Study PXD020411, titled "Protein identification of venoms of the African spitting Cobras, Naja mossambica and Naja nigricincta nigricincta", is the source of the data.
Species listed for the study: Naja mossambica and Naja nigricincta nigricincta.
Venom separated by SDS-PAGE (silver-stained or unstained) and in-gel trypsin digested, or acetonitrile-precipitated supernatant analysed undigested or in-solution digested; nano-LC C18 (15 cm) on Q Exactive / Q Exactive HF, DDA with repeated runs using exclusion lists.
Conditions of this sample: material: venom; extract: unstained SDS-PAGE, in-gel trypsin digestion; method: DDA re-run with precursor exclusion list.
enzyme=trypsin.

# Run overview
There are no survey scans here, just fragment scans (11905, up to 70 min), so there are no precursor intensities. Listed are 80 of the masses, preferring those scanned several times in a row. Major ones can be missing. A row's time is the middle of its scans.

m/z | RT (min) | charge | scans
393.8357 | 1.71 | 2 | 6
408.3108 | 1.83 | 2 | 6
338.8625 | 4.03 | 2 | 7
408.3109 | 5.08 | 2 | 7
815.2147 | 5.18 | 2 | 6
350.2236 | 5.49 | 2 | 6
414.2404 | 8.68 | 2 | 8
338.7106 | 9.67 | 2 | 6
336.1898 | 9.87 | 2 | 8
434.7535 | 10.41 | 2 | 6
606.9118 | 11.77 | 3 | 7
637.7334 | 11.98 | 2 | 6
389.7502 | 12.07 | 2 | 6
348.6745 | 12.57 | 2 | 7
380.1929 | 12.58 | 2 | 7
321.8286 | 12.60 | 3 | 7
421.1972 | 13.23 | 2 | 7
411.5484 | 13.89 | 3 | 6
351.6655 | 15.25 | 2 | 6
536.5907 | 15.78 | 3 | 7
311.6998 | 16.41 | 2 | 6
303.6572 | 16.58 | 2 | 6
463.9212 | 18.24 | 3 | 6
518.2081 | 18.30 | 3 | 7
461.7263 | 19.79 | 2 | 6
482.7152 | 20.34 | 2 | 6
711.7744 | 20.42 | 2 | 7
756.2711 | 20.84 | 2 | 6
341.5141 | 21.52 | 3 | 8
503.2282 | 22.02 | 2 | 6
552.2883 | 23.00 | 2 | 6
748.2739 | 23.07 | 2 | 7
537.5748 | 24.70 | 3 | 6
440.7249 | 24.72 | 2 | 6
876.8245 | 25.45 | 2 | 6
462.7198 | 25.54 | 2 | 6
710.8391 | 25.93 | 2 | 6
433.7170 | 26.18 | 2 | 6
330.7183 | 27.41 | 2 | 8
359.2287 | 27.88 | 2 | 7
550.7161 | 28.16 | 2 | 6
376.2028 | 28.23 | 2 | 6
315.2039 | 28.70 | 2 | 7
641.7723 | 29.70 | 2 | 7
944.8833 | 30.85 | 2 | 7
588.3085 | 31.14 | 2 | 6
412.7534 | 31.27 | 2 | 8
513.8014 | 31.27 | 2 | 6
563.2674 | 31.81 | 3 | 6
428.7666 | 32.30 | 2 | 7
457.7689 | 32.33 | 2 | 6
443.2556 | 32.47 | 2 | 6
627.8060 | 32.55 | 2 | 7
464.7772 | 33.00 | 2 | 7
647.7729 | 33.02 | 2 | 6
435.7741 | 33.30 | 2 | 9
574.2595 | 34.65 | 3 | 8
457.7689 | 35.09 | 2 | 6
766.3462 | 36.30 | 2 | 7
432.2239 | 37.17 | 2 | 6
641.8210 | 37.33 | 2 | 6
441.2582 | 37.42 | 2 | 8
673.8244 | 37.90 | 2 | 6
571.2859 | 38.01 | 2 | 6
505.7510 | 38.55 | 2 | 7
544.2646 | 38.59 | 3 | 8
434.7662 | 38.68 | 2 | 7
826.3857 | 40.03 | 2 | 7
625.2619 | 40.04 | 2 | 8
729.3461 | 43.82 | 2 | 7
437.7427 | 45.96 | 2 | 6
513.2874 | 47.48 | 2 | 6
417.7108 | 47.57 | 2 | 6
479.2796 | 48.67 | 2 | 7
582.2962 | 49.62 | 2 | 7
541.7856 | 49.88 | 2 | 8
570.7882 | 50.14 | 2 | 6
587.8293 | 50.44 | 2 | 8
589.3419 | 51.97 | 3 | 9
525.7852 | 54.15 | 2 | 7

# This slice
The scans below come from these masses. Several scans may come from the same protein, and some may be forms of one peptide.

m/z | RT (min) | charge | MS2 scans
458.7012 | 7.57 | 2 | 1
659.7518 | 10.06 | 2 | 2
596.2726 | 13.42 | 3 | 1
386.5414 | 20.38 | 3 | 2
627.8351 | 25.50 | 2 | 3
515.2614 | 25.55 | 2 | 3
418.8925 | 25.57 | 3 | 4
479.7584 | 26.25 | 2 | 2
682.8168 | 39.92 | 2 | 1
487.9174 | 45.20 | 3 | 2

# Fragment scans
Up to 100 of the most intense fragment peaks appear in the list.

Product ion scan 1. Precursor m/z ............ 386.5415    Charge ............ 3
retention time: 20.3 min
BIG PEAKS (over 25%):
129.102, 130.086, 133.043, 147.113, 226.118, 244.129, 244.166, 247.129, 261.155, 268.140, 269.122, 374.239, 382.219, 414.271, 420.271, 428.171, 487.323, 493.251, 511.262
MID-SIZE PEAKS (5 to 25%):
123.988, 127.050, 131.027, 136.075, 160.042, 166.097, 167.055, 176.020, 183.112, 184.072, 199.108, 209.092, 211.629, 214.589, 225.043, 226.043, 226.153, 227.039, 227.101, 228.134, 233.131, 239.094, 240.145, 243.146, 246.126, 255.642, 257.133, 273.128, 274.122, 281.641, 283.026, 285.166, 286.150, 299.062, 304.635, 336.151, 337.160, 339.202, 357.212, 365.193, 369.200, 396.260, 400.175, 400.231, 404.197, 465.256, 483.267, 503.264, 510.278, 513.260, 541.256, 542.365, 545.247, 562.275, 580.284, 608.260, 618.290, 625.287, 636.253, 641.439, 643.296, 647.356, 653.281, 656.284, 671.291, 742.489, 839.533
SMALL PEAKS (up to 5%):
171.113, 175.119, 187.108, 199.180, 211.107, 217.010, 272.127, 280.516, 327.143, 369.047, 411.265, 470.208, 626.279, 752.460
Candidate: ERPQC[+57.0215]ILNK (almost certain)
From: Uncharacterized protein (A0A8C6XIZ9, Naja naja)
Labelled peaks:
  129.102 y1-H2O+
  130.086 y1-NH3+
  133.043 immonium C(cam)
  147.113 y1+
  226.118 int PQ
  228.134 int LN
  243.146 y2-H2O+
  244.129 y2-NH3+
  244.166 y4++
  246.126 int C[+57.0215]I-CO
  247.129 b4-H2O++
  261.155 y2+
  268.140 b2-H2O+
  269.122 b2-NH3+
  274.122 int C[+57.0215]I
  286.150 b2+
  327.143 b5-H2O++
  336.151 b5++
  357.212 y3-NH3+
  365.193 b3-H2O+
  374.239 y3+
  382.219 int RPQ
  483.267 a4+
  487.323 y4+
  493.251 b4-H2O+
  511.262 b4+
  643.296 a5+
  647.356 y5+
  653.281 b5-H2O+
  671.291 b5+

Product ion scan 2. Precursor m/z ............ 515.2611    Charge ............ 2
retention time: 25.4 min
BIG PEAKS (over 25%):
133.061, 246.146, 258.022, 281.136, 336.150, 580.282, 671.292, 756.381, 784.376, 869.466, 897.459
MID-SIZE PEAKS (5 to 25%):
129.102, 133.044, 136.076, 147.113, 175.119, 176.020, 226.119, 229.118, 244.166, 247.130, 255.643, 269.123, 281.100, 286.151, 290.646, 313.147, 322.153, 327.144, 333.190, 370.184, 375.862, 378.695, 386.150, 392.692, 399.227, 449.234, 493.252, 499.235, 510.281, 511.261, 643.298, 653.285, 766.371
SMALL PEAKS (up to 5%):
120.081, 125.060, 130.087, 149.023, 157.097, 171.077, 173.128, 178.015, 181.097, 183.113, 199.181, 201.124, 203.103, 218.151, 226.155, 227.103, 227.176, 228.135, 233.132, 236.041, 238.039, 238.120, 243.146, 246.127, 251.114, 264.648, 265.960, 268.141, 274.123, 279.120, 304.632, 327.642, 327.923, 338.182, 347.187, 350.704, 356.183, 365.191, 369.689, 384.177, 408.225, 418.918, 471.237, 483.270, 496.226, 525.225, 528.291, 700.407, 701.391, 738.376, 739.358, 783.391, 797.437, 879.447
Against scan 1, the neutral mass is about 128.10 Da lighter. Recurring here: that scan's b2+, b4+, b5+ and b5++. Moved by the same mass: scan 1's y2+ to 133.061 (y1+ here), y3+ to 246.146 (y2+ here).
Candidate: ERPQC[+57.0215]ILN (highly likely)
From: Uncharacterized protein (A0A8C6XIZ9, Naja naja)
Labelled peaks:
  133.044 immonium C(cam)
  133.061 y1+
  199.181 int IL-CO
  226.119 int PQ
  227.176 int IL
  228.135 y2-H2O+
  229.118 y2-NH3+
  246.127 int C[+57.0215]I-CO
  246.146 y2+
  247.130 b4-H2O++
  268.141 b2-H2O+
  269.123 b2-NH3+
  274.123 int C[+57.0215]I
  286.151 b2+
  327.144 b5-H2O++
  336.150 b5++
  365.191 b3-H2O+
  384.177 b6-NH3++
  386.150 int PQC[+57.0215]
  392.692 b6++
  449.234 b7++
  483.270 a4+
  493.252 b4-H2O+
  499.235 int PQC[+57.0215]I
  511.261 b4+
  643.298 a5+
  653.285 b5-H2O+
  671.292 b5+
  756.381 a6+
  766.371 b6-H2O+
  784.376 b6+
  869.466 a7+
  879.447 b7-H2O+
  897.459 b7+

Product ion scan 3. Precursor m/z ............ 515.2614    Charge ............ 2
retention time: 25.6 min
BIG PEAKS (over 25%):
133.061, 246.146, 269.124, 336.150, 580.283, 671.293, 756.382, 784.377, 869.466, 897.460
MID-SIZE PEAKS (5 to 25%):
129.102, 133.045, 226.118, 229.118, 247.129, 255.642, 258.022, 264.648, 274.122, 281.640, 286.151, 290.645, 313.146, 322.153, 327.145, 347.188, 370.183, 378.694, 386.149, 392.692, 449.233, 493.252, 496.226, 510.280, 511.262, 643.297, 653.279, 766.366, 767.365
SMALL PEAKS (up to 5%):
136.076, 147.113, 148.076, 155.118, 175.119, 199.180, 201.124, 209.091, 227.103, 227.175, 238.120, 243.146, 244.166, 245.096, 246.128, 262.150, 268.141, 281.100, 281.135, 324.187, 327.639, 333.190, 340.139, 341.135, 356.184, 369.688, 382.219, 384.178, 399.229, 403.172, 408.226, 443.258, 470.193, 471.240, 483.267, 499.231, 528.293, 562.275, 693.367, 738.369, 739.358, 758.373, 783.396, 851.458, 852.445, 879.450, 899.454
Same precursor as scan 2 and at about the same time. The peaks in common include scan 2's b5+, b5++, b6+, b6++, b7+, b7++, y1+ and y2+.
Candidate: ERPQC[+57.0215]ILN (almost certain)
From: Uncharacterized protein (A0A8C6XIZ9, Naja naja)
Labelled peaks:
  133.045 immonium C(cam)
  133.061 y1+
  199.180 int IL-CO
  226.118 int PQ
  227.175 int IL
  229.118 y2-NH3+
  246.128 int C[+57.0215]I-CO
  246.146 y2+
  247.129 b4-H2O++
  268.141 b2-H2O+
  269.124 b2-NH3+
  274.122 int C[+57.0215]I
  286.151 b2+
  327.145 b5-H2O++
  327.639 b5-NH3++
  336.150 b5++
  382.219 int RPQ
  384.178 b6-NH3++
  386.149 int PQC[+57.0215]
  392.692 b6++
  449.233 b7++
  483.267 a4+
  493.252 b4-H2O+
  499.231 int PQC[+57.0215]I
  511.262 b4+
  643.297 a5+
  653.279 b5-H2O+
  671.293 b5+
  756.382 a6+
  766.366 b6-H2O+
  767.365 b6-H2O+ 13C
  784.377 b6+
  869.466 a7+
  879.450 b7-H2O+
  897.460 b7+

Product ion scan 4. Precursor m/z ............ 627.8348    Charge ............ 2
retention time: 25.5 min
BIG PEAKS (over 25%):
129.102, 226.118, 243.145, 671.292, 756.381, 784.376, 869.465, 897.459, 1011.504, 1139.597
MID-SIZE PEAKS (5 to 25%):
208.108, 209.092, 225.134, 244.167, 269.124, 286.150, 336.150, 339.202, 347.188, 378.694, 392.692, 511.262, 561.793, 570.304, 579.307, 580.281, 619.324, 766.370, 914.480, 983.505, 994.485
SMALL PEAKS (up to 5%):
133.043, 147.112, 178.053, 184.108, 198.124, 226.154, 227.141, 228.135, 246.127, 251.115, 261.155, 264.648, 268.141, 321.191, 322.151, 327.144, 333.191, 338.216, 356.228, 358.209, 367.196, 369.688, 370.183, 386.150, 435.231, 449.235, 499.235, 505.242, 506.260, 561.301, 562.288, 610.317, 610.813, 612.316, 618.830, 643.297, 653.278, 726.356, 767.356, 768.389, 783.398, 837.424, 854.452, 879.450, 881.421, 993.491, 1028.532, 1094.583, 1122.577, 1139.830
Relative to scan 1, the neutral mass is about 97.05 Da heavier. The peaks in common include scan 1's b2+, b4+, b5+ and b5++. Shifted by that mass: scan 1's y1+ to 244.167 (y2+ here), y2+ to 358.209 (y3+ here).
Candidate: ERPQC[+57.0215]ILNKP (almost certain)
From: Uncharacterized protein (A0A8C6XIZ9, Naja naja)
Labelled peaks:
  133.043 immonium C(cam)
  198.124 int PQ-CO
  226.118 int PQ
  226.154 y2-H2O+
  227.141 y2-NH3+
  228.135 int LN
  243.145 int NK
  244.167 y2+
  268.141 b2-H2O+
  269.124 b2-NH3+
  286.150 b2+
  327.144 b5-H2O++
  336.150 b5++
  356.228 int LNK
  358.209 y3+
  386.150 int PQC[+57.0215]
  392.692 b6++
  449.235 b7++
  499.235 int PQC[+57.0215]I
  506.260 b8++
  511.262 b4+
  561.301 b9-H2O++
  561.793 b9-NH3++
  570.304 b9++
  612.316 int PQC[+57.0215]IL
  618.830 parent-H2O++
  619.324 parent-NH3++
  643.297 a5+
  653.278 b5-H2O+
  671.292 b5+
  726.356 int PQC[+57.0215]ILN
  756.381 a6+
  766.370 b6-H2O+
  767.356 b6-NH3+
  784.376 b6+
  869.465 a7+
  879.450 b7-H2O+
  897.459 b7+
  983.505 a8+
  993.491 b8-H2O+
  994.485 b8-NH3+
  1011.504 b8+
  1122.577 b9-NH3+
  1139.597 b9+

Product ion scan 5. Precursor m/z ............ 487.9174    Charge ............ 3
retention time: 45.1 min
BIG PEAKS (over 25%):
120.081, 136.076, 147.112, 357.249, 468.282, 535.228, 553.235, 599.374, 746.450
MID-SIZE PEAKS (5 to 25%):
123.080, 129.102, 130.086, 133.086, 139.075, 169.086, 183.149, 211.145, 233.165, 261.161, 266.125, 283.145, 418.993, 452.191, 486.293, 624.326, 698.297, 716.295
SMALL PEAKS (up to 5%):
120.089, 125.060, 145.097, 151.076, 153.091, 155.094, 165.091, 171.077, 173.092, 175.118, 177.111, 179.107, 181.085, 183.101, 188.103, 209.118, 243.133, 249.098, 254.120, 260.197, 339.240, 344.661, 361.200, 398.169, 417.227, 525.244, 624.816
Candidate: HQGETYFIEPLK (almost certain)
From: Uncharacterized protein (A0A8C6XIZ9, Naja naja)
Labelled peaks:
  120.081 immonium F
  129.102 y1-H2O+
  130.086 y1-NH3+
  136.076 immonium Y
  147.112 y1+
  183.149 int PL-CO
  211.145 int PL
  233.165 int FI-CO
  243.133 int IE
  249.098 b2-NH3+
  260.197 y2+
  261.161 int FI
  266.125 b2+
  339.240 y3-H2O+
  357.249 y3+
  452.191 b4+
  468.282 y4-H2O+
  486.293 y4+
  525.244 a5+
  535.228 b5-H2O+
  553.235 b5+
  599.374 y5+
  698.297 b6-H2O+
  716.295 b6+
  746.450 y6+

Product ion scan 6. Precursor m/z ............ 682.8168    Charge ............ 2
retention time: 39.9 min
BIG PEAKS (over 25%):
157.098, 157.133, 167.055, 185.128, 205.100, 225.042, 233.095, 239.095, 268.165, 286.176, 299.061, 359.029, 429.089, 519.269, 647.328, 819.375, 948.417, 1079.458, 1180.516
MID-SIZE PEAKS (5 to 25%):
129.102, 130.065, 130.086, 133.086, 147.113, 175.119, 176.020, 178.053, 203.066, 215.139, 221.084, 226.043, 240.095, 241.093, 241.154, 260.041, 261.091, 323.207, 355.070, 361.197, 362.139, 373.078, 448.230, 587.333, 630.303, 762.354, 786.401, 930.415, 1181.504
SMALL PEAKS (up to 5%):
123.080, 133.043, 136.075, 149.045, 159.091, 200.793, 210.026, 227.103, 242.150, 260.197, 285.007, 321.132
Candidate: ALTMEGN[+0.9840]QASWR (almost certain)
From: Venom nerve growth factor (P01140, Naja naja)
Labelled peaks:
  157.133 a2+
  159.091 immonium W
  175.119 y1+
  185.128 b2+
  205.100 int TM-CO
  215.139 int LT
  233.095 int TM
  261.091 int ME
  268.165 b3-H2O+
  286.176 b3+
  361.197 y2+
  362.139 int TME
  448.230 y3+
  519.269 y4+
  630.303 y5-NH3+
  647.328 y5+
  762.354 y6+
  819.375 y7+
  930.415 y8-H2O+
  948.417 y8+
  1079.458 y9+
  1180.516 y10+

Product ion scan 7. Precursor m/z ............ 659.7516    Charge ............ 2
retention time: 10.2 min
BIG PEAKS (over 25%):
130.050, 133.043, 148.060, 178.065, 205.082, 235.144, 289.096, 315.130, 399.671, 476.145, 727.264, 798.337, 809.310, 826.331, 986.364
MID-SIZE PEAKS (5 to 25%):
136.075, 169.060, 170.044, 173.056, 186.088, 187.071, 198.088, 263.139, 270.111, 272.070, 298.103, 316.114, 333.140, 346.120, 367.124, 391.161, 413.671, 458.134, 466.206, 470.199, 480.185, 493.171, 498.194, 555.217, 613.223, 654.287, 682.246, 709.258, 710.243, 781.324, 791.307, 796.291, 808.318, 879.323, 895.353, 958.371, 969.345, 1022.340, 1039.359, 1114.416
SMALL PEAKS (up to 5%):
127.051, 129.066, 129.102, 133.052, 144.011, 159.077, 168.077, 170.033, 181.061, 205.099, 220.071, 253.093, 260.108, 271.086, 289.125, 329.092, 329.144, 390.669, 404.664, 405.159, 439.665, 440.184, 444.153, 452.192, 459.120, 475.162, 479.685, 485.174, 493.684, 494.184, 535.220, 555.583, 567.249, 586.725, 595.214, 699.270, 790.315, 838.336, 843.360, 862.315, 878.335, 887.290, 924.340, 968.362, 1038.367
Candidate: GDSTHDNVC[+57.0215]QGE (almost certain)
From: TNF receptor superfamily member 11b (TNFRSF11B, A0A8C6Y9M9, Naja naja)
Labelled peaks:
  130.050 y1-H2O+
  133.043 immonium C(cam)
  148.060 y1+
  173.056 b2+
  186.088 int QG
  187.071 y2-H2O+
  205.082 y2+
  253.093 int HD
  260.108 int VC[+57.0215]
  289.096 int C[+57.0215]Q
  315.130 y3-H2O+
  316.114 y3-NH3+
  329.144 int DNV
  333.140 y3+
  346.120 int C[+57.0215]QG
  404.664 b8-H2O++
  405.159 b8-NH3++
  413.671 b8++
  466.206 int HDNV
  470.199 a5+
  475.162 y4-H2O+
  476.145 y4-NH3+
  479.685 y8++
  480.185 b5-H2O+
  485.174 b9-NH3++
  493.171 y4+
  493.684 b9++
  498.194 b5+
  595.214 b6-H2O+
  613.223 b6+
  699.270 a7+
  709.258 b7-H2O+
  710.243 b7-NH3+
  727.264 b7+
  798.337 a8+
  808.318 b8-H2O+
  809.310 b8-NH3+
  826.331 b8+
  958.371 y8+
  968.362 b9-H2O+
  969.345 b9-NH3+
  986.364 b9+
  1114.416 b10+

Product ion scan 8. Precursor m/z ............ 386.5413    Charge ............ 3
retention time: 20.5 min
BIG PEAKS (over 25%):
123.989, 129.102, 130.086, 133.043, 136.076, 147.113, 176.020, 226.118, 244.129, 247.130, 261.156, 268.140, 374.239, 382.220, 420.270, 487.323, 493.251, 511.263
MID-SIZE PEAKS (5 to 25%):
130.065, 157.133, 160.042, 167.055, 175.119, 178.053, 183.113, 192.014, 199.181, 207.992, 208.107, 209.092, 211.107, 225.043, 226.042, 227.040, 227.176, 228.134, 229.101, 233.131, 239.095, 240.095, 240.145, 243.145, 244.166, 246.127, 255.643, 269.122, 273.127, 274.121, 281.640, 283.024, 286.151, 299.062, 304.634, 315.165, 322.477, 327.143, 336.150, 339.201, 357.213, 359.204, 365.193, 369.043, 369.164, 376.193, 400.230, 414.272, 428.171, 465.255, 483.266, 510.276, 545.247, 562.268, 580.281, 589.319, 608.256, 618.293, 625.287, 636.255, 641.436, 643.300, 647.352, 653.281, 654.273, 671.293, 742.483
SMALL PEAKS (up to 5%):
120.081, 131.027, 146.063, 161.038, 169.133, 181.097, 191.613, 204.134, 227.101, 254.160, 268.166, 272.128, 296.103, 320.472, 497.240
Same precursor as scan 1 and at about the same time. Shared peaks include scan 1's b5+, b5++, y1+, y2+, y3+, y4+, y4++ and y5+.
Candidate: ERPQC[+57.0215]ILNK (almost certain)
From: Uncharacterized protein (A0A8C6XIZ9, Naja naja)
Labelled peaks:
  129.102 y1-H2O+
  130.086 y1-NH3+
  133.043 immonium C(cam)
  147.113 y1+
  199.181 int IL-CO
  226.118 int PQ
  227.176 int IL
  228.134 int LN
  243.145 y2-H2O+
  244.129 y2-NH3+
  244.166 y4++
  246.127 int C[+57.0215]I-CO
  247.130 b4-H2O++
  254.160 int RP
  261.156 y2+
  268.140 b2-H2O+
  269.122 b2-NH3+
  274.121 int C[+57.0215]I
  286.151 b2+
  327.143 b5-H2O++
  336.150 b5++
  357.213 y3-NH3+
  365.193 b3-H2O+
  374.239 y3+
  382.220 int RPQ
  483.266 a4+
  487.323 y4+
  493.251 b4-H2O+
  511.263 b4+
  643.300 a5+
  647.352 y5+
  653.281 b5-H2O+
  671.293 b5+

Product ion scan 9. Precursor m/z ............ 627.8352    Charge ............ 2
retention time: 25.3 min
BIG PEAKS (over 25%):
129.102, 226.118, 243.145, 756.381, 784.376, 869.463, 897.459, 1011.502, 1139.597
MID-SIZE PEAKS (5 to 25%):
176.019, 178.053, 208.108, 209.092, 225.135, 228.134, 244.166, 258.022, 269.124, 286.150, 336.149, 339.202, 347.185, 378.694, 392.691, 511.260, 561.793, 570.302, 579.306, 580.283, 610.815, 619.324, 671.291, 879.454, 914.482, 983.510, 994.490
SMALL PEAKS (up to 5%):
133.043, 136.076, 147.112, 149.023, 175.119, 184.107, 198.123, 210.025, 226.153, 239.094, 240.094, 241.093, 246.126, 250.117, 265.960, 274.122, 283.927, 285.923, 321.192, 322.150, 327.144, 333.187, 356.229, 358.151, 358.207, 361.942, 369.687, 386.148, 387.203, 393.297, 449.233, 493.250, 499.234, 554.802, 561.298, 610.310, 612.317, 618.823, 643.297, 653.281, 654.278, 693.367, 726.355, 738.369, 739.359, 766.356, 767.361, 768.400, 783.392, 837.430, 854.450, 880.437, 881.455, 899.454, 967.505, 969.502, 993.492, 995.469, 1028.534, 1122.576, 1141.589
The same precursor as scan 4 and at about the same time. Shared peaks include scan 4's b6++, b7+, b7++, b8+, b9+, b9++, y2+ and y3+.
Candidate: ERPQC[+57.0215]ILNKP (almost certain)
From: Uncharacterized protein (A0A8C6XIZ9, Naja naja)
Labelled peaks:
  133.043 immonium C(cam)
  198.123 int PQ-CO
  226.118 int PQ
  226.153 y2-H2O+
  228.134 int LN
  243.145 int NK
  244.166 y2+
  246.126 int C[+57.0215]I-CO
  269.124 b2-NH3+
  274.122 int C[+57.0215]I
  286.150 b2+
  327.144 b5-H2O++
  336.149 b5++
  356.229 int LNK
  358.207 y3+
  386.148 int PQC[+57.0215]
  387.203 int C[+57.0215]IL
  392.691 b6++
  449.233 b7++
  493.250 b4-H2O+
  499.234 int PQC[+57.0215]I
  511.260 b4+
  554.802 y9-NH3++
  561.298 b9-H2O++
  561.793 b9-NH3++
  570.302 b9++
  612.317 int PQC[+57.0215]IL
  618.823 parent-H2O++
  619.324 parent-NH3++
  643.297 a5+
  653.281 b5-H2O+
  671.291 b5+
  726.355 int PQC[+57.0215]ILN
  756.381 a6+
  784.376 b6+
  869.463 a7+
  879.454 b7-H2O+
  880.437 b7-NH3+
  897.459 b7+
  983.510 a8+
  993.492 b8-H2O+
  1011.502 b8+
  1122.576 b9-NH3+
  1139.597 b9+

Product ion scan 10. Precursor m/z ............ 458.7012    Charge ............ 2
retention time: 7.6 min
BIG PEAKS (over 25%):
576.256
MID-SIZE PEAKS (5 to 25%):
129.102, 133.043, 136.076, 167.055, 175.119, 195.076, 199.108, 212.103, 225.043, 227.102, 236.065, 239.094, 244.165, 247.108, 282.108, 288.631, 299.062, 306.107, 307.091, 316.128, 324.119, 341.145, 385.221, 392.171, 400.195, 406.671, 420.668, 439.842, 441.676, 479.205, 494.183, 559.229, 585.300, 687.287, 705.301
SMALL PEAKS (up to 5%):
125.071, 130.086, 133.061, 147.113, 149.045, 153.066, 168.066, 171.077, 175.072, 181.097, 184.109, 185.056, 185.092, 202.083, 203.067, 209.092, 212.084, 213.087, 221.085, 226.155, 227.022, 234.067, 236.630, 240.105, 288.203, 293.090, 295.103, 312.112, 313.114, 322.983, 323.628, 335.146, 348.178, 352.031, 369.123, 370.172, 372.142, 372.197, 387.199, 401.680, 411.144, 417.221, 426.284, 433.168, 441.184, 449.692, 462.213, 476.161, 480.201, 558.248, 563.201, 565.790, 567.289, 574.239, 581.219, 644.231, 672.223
Candidate: NPEPSGC[+57.0215]R (almost certain)
From: Venom nerve growth factor (P01140, Naja naja)
Labelled peaks:
  133.043 immonium C(cam)
  175.119 y1+
  184.109 a2+
  185.092 int PS
  195.076 b2-NH3+
  199.108 int PE-CO
  209.092 int PE-H2O
  212.103 b2+
  227.102 int PE
  240.105 y4++
  288.631 y5++
  324.119 b3-NH3+
  335.146 y2+
  341.145 b3+
  392.171 y3+
  401.680 y7++
  449.692 parent-H2O++
  479.205 y4+
  558.248 y5-H2O+
  559.229 y5-NH3+
  576.256 y5+
  687.287 y6-H2O+
  705.301 y6+

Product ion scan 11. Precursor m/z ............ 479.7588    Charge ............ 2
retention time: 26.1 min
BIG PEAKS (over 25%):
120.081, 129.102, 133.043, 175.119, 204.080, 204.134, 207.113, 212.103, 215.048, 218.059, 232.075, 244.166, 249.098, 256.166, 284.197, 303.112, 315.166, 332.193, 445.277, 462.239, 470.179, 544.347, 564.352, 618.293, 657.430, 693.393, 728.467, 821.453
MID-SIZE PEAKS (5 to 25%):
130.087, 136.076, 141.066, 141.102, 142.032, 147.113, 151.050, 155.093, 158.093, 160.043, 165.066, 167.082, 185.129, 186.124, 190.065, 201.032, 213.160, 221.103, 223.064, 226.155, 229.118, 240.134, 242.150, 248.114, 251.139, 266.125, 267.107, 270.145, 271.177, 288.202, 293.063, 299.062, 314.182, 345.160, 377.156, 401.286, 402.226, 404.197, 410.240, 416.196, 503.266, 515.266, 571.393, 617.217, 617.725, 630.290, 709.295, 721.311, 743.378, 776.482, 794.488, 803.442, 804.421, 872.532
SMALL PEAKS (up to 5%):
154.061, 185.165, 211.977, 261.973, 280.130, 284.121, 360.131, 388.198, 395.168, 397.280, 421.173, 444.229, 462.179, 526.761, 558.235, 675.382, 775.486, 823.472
Candidate: HQEYLLR (almost certain)
From: Uncharacterized protein (A0A8C6XIZ9, Naja naja)
Labelled peaks:
  136.076 immonium Y
  158.093 y1-NH3+
  175.119 y1+
  248.114 b2-H2O+
  249.098 b2-NH3+
  266.125 b2+
  271.177 y2-NH3+
  288.202 y2+
  377.156 b3-H2O+
  395.168 b3+
  401.286 y3+
  402.226 y6-H2O++
  421.173 int QEY
  558.235 b4+
  564.352 y4+
  675.382 y5-H2O+
  693.393 y5+
  803.442 y6-H2O+
  804.421 y6-NH3+
  821.453 y6+

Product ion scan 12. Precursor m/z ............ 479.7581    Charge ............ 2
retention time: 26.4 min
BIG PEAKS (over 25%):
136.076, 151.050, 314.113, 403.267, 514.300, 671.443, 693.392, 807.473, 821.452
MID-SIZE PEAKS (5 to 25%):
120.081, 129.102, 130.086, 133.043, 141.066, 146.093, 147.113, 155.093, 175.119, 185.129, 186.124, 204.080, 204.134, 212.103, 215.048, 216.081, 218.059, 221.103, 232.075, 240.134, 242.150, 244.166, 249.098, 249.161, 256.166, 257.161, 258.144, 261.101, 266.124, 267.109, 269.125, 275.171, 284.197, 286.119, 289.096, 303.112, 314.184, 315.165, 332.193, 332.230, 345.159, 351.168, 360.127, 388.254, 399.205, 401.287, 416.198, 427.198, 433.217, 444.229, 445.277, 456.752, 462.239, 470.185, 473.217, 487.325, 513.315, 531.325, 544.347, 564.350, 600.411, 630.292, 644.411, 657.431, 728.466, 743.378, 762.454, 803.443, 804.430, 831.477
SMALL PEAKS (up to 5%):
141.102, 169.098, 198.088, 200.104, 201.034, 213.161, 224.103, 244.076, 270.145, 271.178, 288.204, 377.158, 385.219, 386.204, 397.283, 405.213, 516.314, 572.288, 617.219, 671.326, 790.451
Same precursor as scan 11 and at about the same time. The peaks in common include scan 11's b2+, y1+, y2+, y3+, y4+, y5+ and y6+.
Candidate: HQEYLLR (almost certain)
From: Uncharacterized protein (A0A8C6XIZ9, Naja naja)
Labelled peaks:
  136.076 immonium Y
  175.119 y1+
  249.098 b2-NH3+
  266.124 b2+
  271.178 y2-NH3+
  288.204 y2+
  377.158 b3-H2O+
  401.287 y3+
  564.350 y4+
  693.392 y5+
  803.443 y6-H2O+
  804.430 y6-NH3+
  821.452 y6+

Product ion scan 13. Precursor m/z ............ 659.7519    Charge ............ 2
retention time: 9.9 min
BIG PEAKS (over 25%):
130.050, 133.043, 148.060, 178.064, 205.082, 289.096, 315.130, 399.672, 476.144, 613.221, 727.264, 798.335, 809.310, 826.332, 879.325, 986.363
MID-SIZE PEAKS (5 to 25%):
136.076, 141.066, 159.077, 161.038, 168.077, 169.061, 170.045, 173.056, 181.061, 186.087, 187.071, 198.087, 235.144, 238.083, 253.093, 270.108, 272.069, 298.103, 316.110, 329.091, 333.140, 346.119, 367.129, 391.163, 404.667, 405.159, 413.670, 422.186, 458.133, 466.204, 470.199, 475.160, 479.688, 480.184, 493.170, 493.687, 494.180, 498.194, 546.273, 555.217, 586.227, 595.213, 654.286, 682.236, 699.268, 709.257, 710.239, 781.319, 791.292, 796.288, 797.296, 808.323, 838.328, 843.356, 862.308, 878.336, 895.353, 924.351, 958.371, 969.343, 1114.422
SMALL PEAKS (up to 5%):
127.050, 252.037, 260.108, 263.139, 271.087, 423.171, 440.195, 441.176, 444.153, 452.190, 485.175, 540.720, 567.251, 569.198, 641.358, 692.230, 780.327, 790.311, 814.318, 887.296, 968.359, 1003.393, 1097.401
The same precursor as scan 7 and at about the same time. Recurring here: that scan's b9++, b10+, y1+, y2+, y3+, y4+, y8+ and y8++.
Candidate: GDSTHDNVC[+57.0215]QGE (almost certain)
From: TNF receptor superfamily member 11b (TNFRSF11B, A0A8C6Y9M9, Naja naja)
Labelled peaks:
  130.050 y1-H2O+
  133.043 immonium C(cam)
  148.060 y1+
  173.056 b2+
  186.087 int QG
  187.071 y2-H2O+
  205.082 y2+
  253.093 int HD
  260.108 int VC[+57.0215]
  289.096 int C[+57.0215]Q
  315.130 y3-H2O+
  316.110 y3-NH3+
  333.140 y3+
  346.119 int C[+57.0215]QG
  404.667 b8-H2O++
  405.159 b8-NH3++
  413.670 b8++
  441.176 int DSTH
  466.204 int HDNV
  470.199 a5+
  475.160 y4-H2O+
  476.144 y4-NH3+
  479.688 y8++
  480.184 b5-H2O+
  485.175 b9-NH3++
  493.170 y4+
  493.687 b9++
  498.194 b5+
  586.227 b11++
  595.213 b6-H2O+
  613.221 b6+
  699.268 a7+
  709.257 b7-H2O+
  710.239 b7-NH3+
  727.264 b7+
  798.335 a8+
  808.323 b8-H2O+
  809.310 b8-NH3+
  826.332 b8+
  958.371 y8+
  968.359 b9-H2O+
  969.343 b9-NH3+
  986.363 b9+
  1097.401 b10-NH3+
  1114.422 b10+

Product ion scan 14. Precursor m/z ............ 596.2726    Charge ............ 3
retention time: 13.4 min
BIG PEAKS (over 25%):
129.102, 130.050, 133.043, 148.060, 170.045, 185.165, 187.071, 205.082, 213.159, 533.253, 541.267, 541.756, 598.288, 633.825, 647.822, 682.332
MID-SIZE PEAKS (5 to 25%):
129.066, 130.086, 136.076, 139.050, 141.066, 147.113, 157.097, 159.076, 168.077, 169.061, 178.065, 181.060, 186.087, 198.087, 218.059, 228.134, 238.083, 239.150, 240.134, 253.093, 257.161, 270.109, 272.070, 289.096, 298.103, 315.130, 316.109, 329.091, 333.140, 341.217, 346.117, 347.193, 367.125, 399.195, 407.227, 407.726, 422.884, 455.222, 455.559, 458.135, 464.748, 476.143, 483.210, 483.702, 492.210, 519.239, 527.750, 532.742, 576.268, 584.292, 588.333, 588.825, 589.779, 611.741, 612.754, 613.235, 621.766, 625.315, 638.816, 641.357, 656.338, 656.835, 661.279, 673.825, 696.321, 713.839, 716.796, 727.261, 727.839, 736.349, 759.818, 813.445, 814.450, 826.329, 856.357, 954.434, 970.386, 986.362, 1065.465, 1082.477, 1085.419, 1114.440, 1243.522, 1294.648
Compared with scan 13, this peptide measures about 468.31 Da heavier. Recurring here: scan 13's y1+, y2+ and y3+. Shifted by that mass, divided by the ion's charge: that scan's b2+ to 641.357 (b6+ here), b8++ to 647.822 (b12++ here), b9++ to 727.839 (b13++ here).
Candidate: LVQKGDSTHDNVC[+57.0215]QGE (almost certain)
From: TNF receptor superfamily member 11b (TNFRSF11B, A0A8C6Y9M9, Naja naja)
Labelled peaks:
  130.050 y1-H2O+
  133.043 immonium C(cam)
  148.060 y1+
  185.165 a2+
  186.087 int QG
  187.071 y2-H2O+
  205.082 y2+
  213.159 b2+
  228.134 int VQ
  253.093 int HD
  257.161 int QK
  289.096 int C[+57.0215]Q
  315.130 y3-H2O+
  316.109 y3-NH3+
  333.140 y3+
  341.217 b3+
  346.117 int C[+57.0215]QG
  476.143 y4-NH3+
  541.267 b10++
  589.779 b11-NH3++
  598.288 b11++
  638.816 b12-H2O++
  641.357 b6+
  647.822 b12++
  727.839 b13++

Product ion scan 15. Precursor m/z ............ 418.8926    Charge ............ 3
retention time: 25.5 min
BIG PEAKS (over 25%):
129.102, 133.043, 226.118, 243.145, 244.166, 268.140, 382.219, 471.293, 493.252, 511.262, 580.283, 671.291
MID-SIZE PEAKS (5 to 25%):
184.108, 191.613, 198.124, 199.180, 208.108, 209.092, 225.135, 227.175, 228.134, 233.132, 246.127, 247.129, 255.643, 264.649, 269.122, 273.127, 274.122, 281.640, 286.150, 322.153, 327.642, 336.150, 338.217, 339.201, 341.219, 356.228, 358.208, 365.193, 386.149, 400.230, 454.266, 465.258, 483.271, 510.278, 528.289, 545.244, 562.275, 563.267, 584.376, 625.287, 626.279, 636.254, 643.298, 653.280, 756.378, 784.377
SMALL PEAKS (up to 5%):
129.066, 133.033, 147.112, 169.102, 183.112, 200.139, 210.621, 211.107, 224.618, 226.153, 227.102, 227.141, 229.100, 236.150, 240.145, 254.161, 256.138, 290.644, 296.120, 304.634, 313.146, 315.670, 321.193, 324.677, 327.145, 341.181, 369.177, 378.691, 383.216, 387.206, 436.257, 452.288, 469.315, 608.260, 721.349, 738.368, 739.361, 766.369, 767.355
Same neutral mass as scan 9, in a different charge state and at about the same time. Shared peaks include scan 9's b2+, b4+, b5+, b5++, b6+, y2+ and y3+.
Candidate: ERPQC[+57.0215]ILNKP (almost certain)
From: Uncharacterized protein (A0A8C6XIZ9, Naja naja)
Labelled peaks:
  133.043 immonium C(cam)
  226.153 y2-H2O+
  227.141 y2-NH3+
  236.150 y4++
  244.166 y2+
  247.129 b4-H2O++
  256.138 b4++
  268.140 b2-H2O+
  269.122 b2-NH3+
  286.150 b2+
  327.145 b5-H2O++
  336.150 b5++
  341.181 y3-NH3+
  341.219 int ILN
  356.228 int LNK
  358.208 y3+
  365.193 b3-H2O+
  382.219 int RPQ
  386.149 int PQC[+57.0215]
  387.206 int C[+57.0215]IL
  454.266 y4-NH3+
  469.315 int ILNK
  471.293 y4+
  493.252 b4-H2O+
  511.262 b4+
  584.376 y5+
  643.298 a5+
  653.280 b5-H2O+
  671.291 b5+
  756.378 a6+
  766.369 b6-H2O+
  767.355 b6-NH3+
  784.377 b6+

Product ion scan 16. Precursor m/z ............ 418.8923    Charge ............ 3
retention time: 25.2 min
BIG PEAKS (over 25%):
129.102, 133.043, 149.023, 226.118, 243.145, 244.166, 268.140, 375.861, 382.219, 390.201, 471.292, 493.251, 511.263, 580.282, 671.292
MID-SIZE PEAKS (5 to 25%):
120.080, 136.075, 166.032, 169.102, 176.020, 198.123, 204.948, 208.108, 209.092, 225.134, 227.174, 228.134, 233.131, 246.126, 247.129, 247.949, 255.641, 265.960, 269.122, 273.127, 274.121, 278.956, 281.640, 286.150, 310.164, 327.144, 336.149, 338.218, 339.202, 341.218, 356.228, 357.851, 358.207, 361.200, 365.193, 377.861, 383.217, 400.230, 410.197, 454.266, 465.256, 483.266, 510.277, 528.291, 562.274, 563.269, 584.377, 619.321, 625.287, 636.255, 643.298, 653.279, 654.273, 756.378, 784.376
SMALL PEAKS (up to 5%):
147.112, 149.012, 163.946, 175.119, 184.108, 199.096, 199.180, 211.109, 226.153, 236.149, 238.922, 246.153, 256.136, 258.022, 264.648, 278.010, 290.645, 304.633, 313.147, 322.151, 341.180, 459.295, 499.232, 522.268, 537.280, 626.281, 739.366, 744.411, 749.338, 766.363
Same neutral mass as scan 4, in a different charge state and at about the same time. Recurring here: scan 4's b2+, b4+, b5+, b5++, b6+, y2+ and y3+.
Candidate: ERPQC[+57.0215]ILNKP (almost certain)
From: Uncharacterized protein (A0A8C6XIZ9, Naja naja)
Labelled peaks:
  133.043 immonium C(cam)
  226.153 y2-H2O+
  236.149 y4++
  244.166 y2+
  247.129 b4-H2O++
  256.136 b4++
  268.140 b2-H2O+
  269.122 b2-NH3+
  286.150 b2+
  327.144 b5-H2O++
  336.149 b5++
  341.180 y3-NH3+
  341.218 int ILN
  356.228 int LNK
  358.207 y3+
  365.193 b3-H2O+
  382.219 int RPQ
  454.266 y4-NH3+
  471.292 y4+
  483.266 a4+
  493.251 b4-H2O+
  499.232 int PQC[+57.0215]I
  511.263 b4+
  584.377 y5+
  643.298 a5+
  653.279 b5-H2O+
  654.273 b5-NH3+
  671.292 b5+
  744.411 y6+
  756.378 a6+
  766.363 b6-H2O+
  784.376 b6+

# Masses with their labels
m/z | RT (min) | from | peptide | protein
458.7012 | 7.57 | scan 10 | NPEPSGC[+57.0215]R | Venom nerve growth factor (P01140)
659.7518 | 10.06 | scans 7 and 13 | GDSTHDNVC[+57.0215]QGE | TNFRSF11B
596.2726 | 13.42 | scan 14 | LVQKGDSTHDNVC[+57.0215]QGE | TNFRSF11B
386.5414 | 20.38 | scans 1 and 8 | ERPQC[+57.0215]ILNK | Uncharacterized protein (A0A8C6XIZ9)
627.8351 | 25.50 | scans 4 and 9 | ERPQC[+57.0215]ILNKP | Uncharacterized protein (A0A8C6XIZ9)
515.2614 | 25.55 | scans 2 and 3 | ERPQC[+57.0215]ILN | Uncharacterized protein (A0A8C6XIZ9)
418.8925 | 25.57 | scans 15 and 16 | ERPQC[+57.0215]ILNKP | Uncharacterized protein (A0A8C6XIZ9)
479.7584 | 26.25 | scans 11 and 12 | HQEYLLR | Uncharacterized protein (A0A8C6XIZ9)
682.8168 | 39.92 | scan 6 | ALTMEGN[+0.9840]QASWR | Venom nerve growth factor (P01140)
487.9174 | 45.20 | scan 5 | HQGETYFIEPLK | Uncharacterized protein (A0A8C6XIZ9)

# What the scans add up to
- Scans 1, 2, 3, 4, 5, 8, 9, 11, 12, 15 and 16: 5 peptides of Uncharacterized protein (A0A8C6XIZ9, Naja naja). These scans cover residues 136-147 and 382-398 of its 611 residues.
- Scans 6 and 10: 2 peptides of Venom nerve growth factor (P01140, Naja naja). These scans cover residues 60-67 and 87-98 of its 116 residues.
- Scans 7, 13 and 14: 2 peptides of TNF receptor superfamily member 11b (TNFRSF11B, A0A8C6Y9M9, Naja naja). These scans cover residues 173-188 of its 403 residues.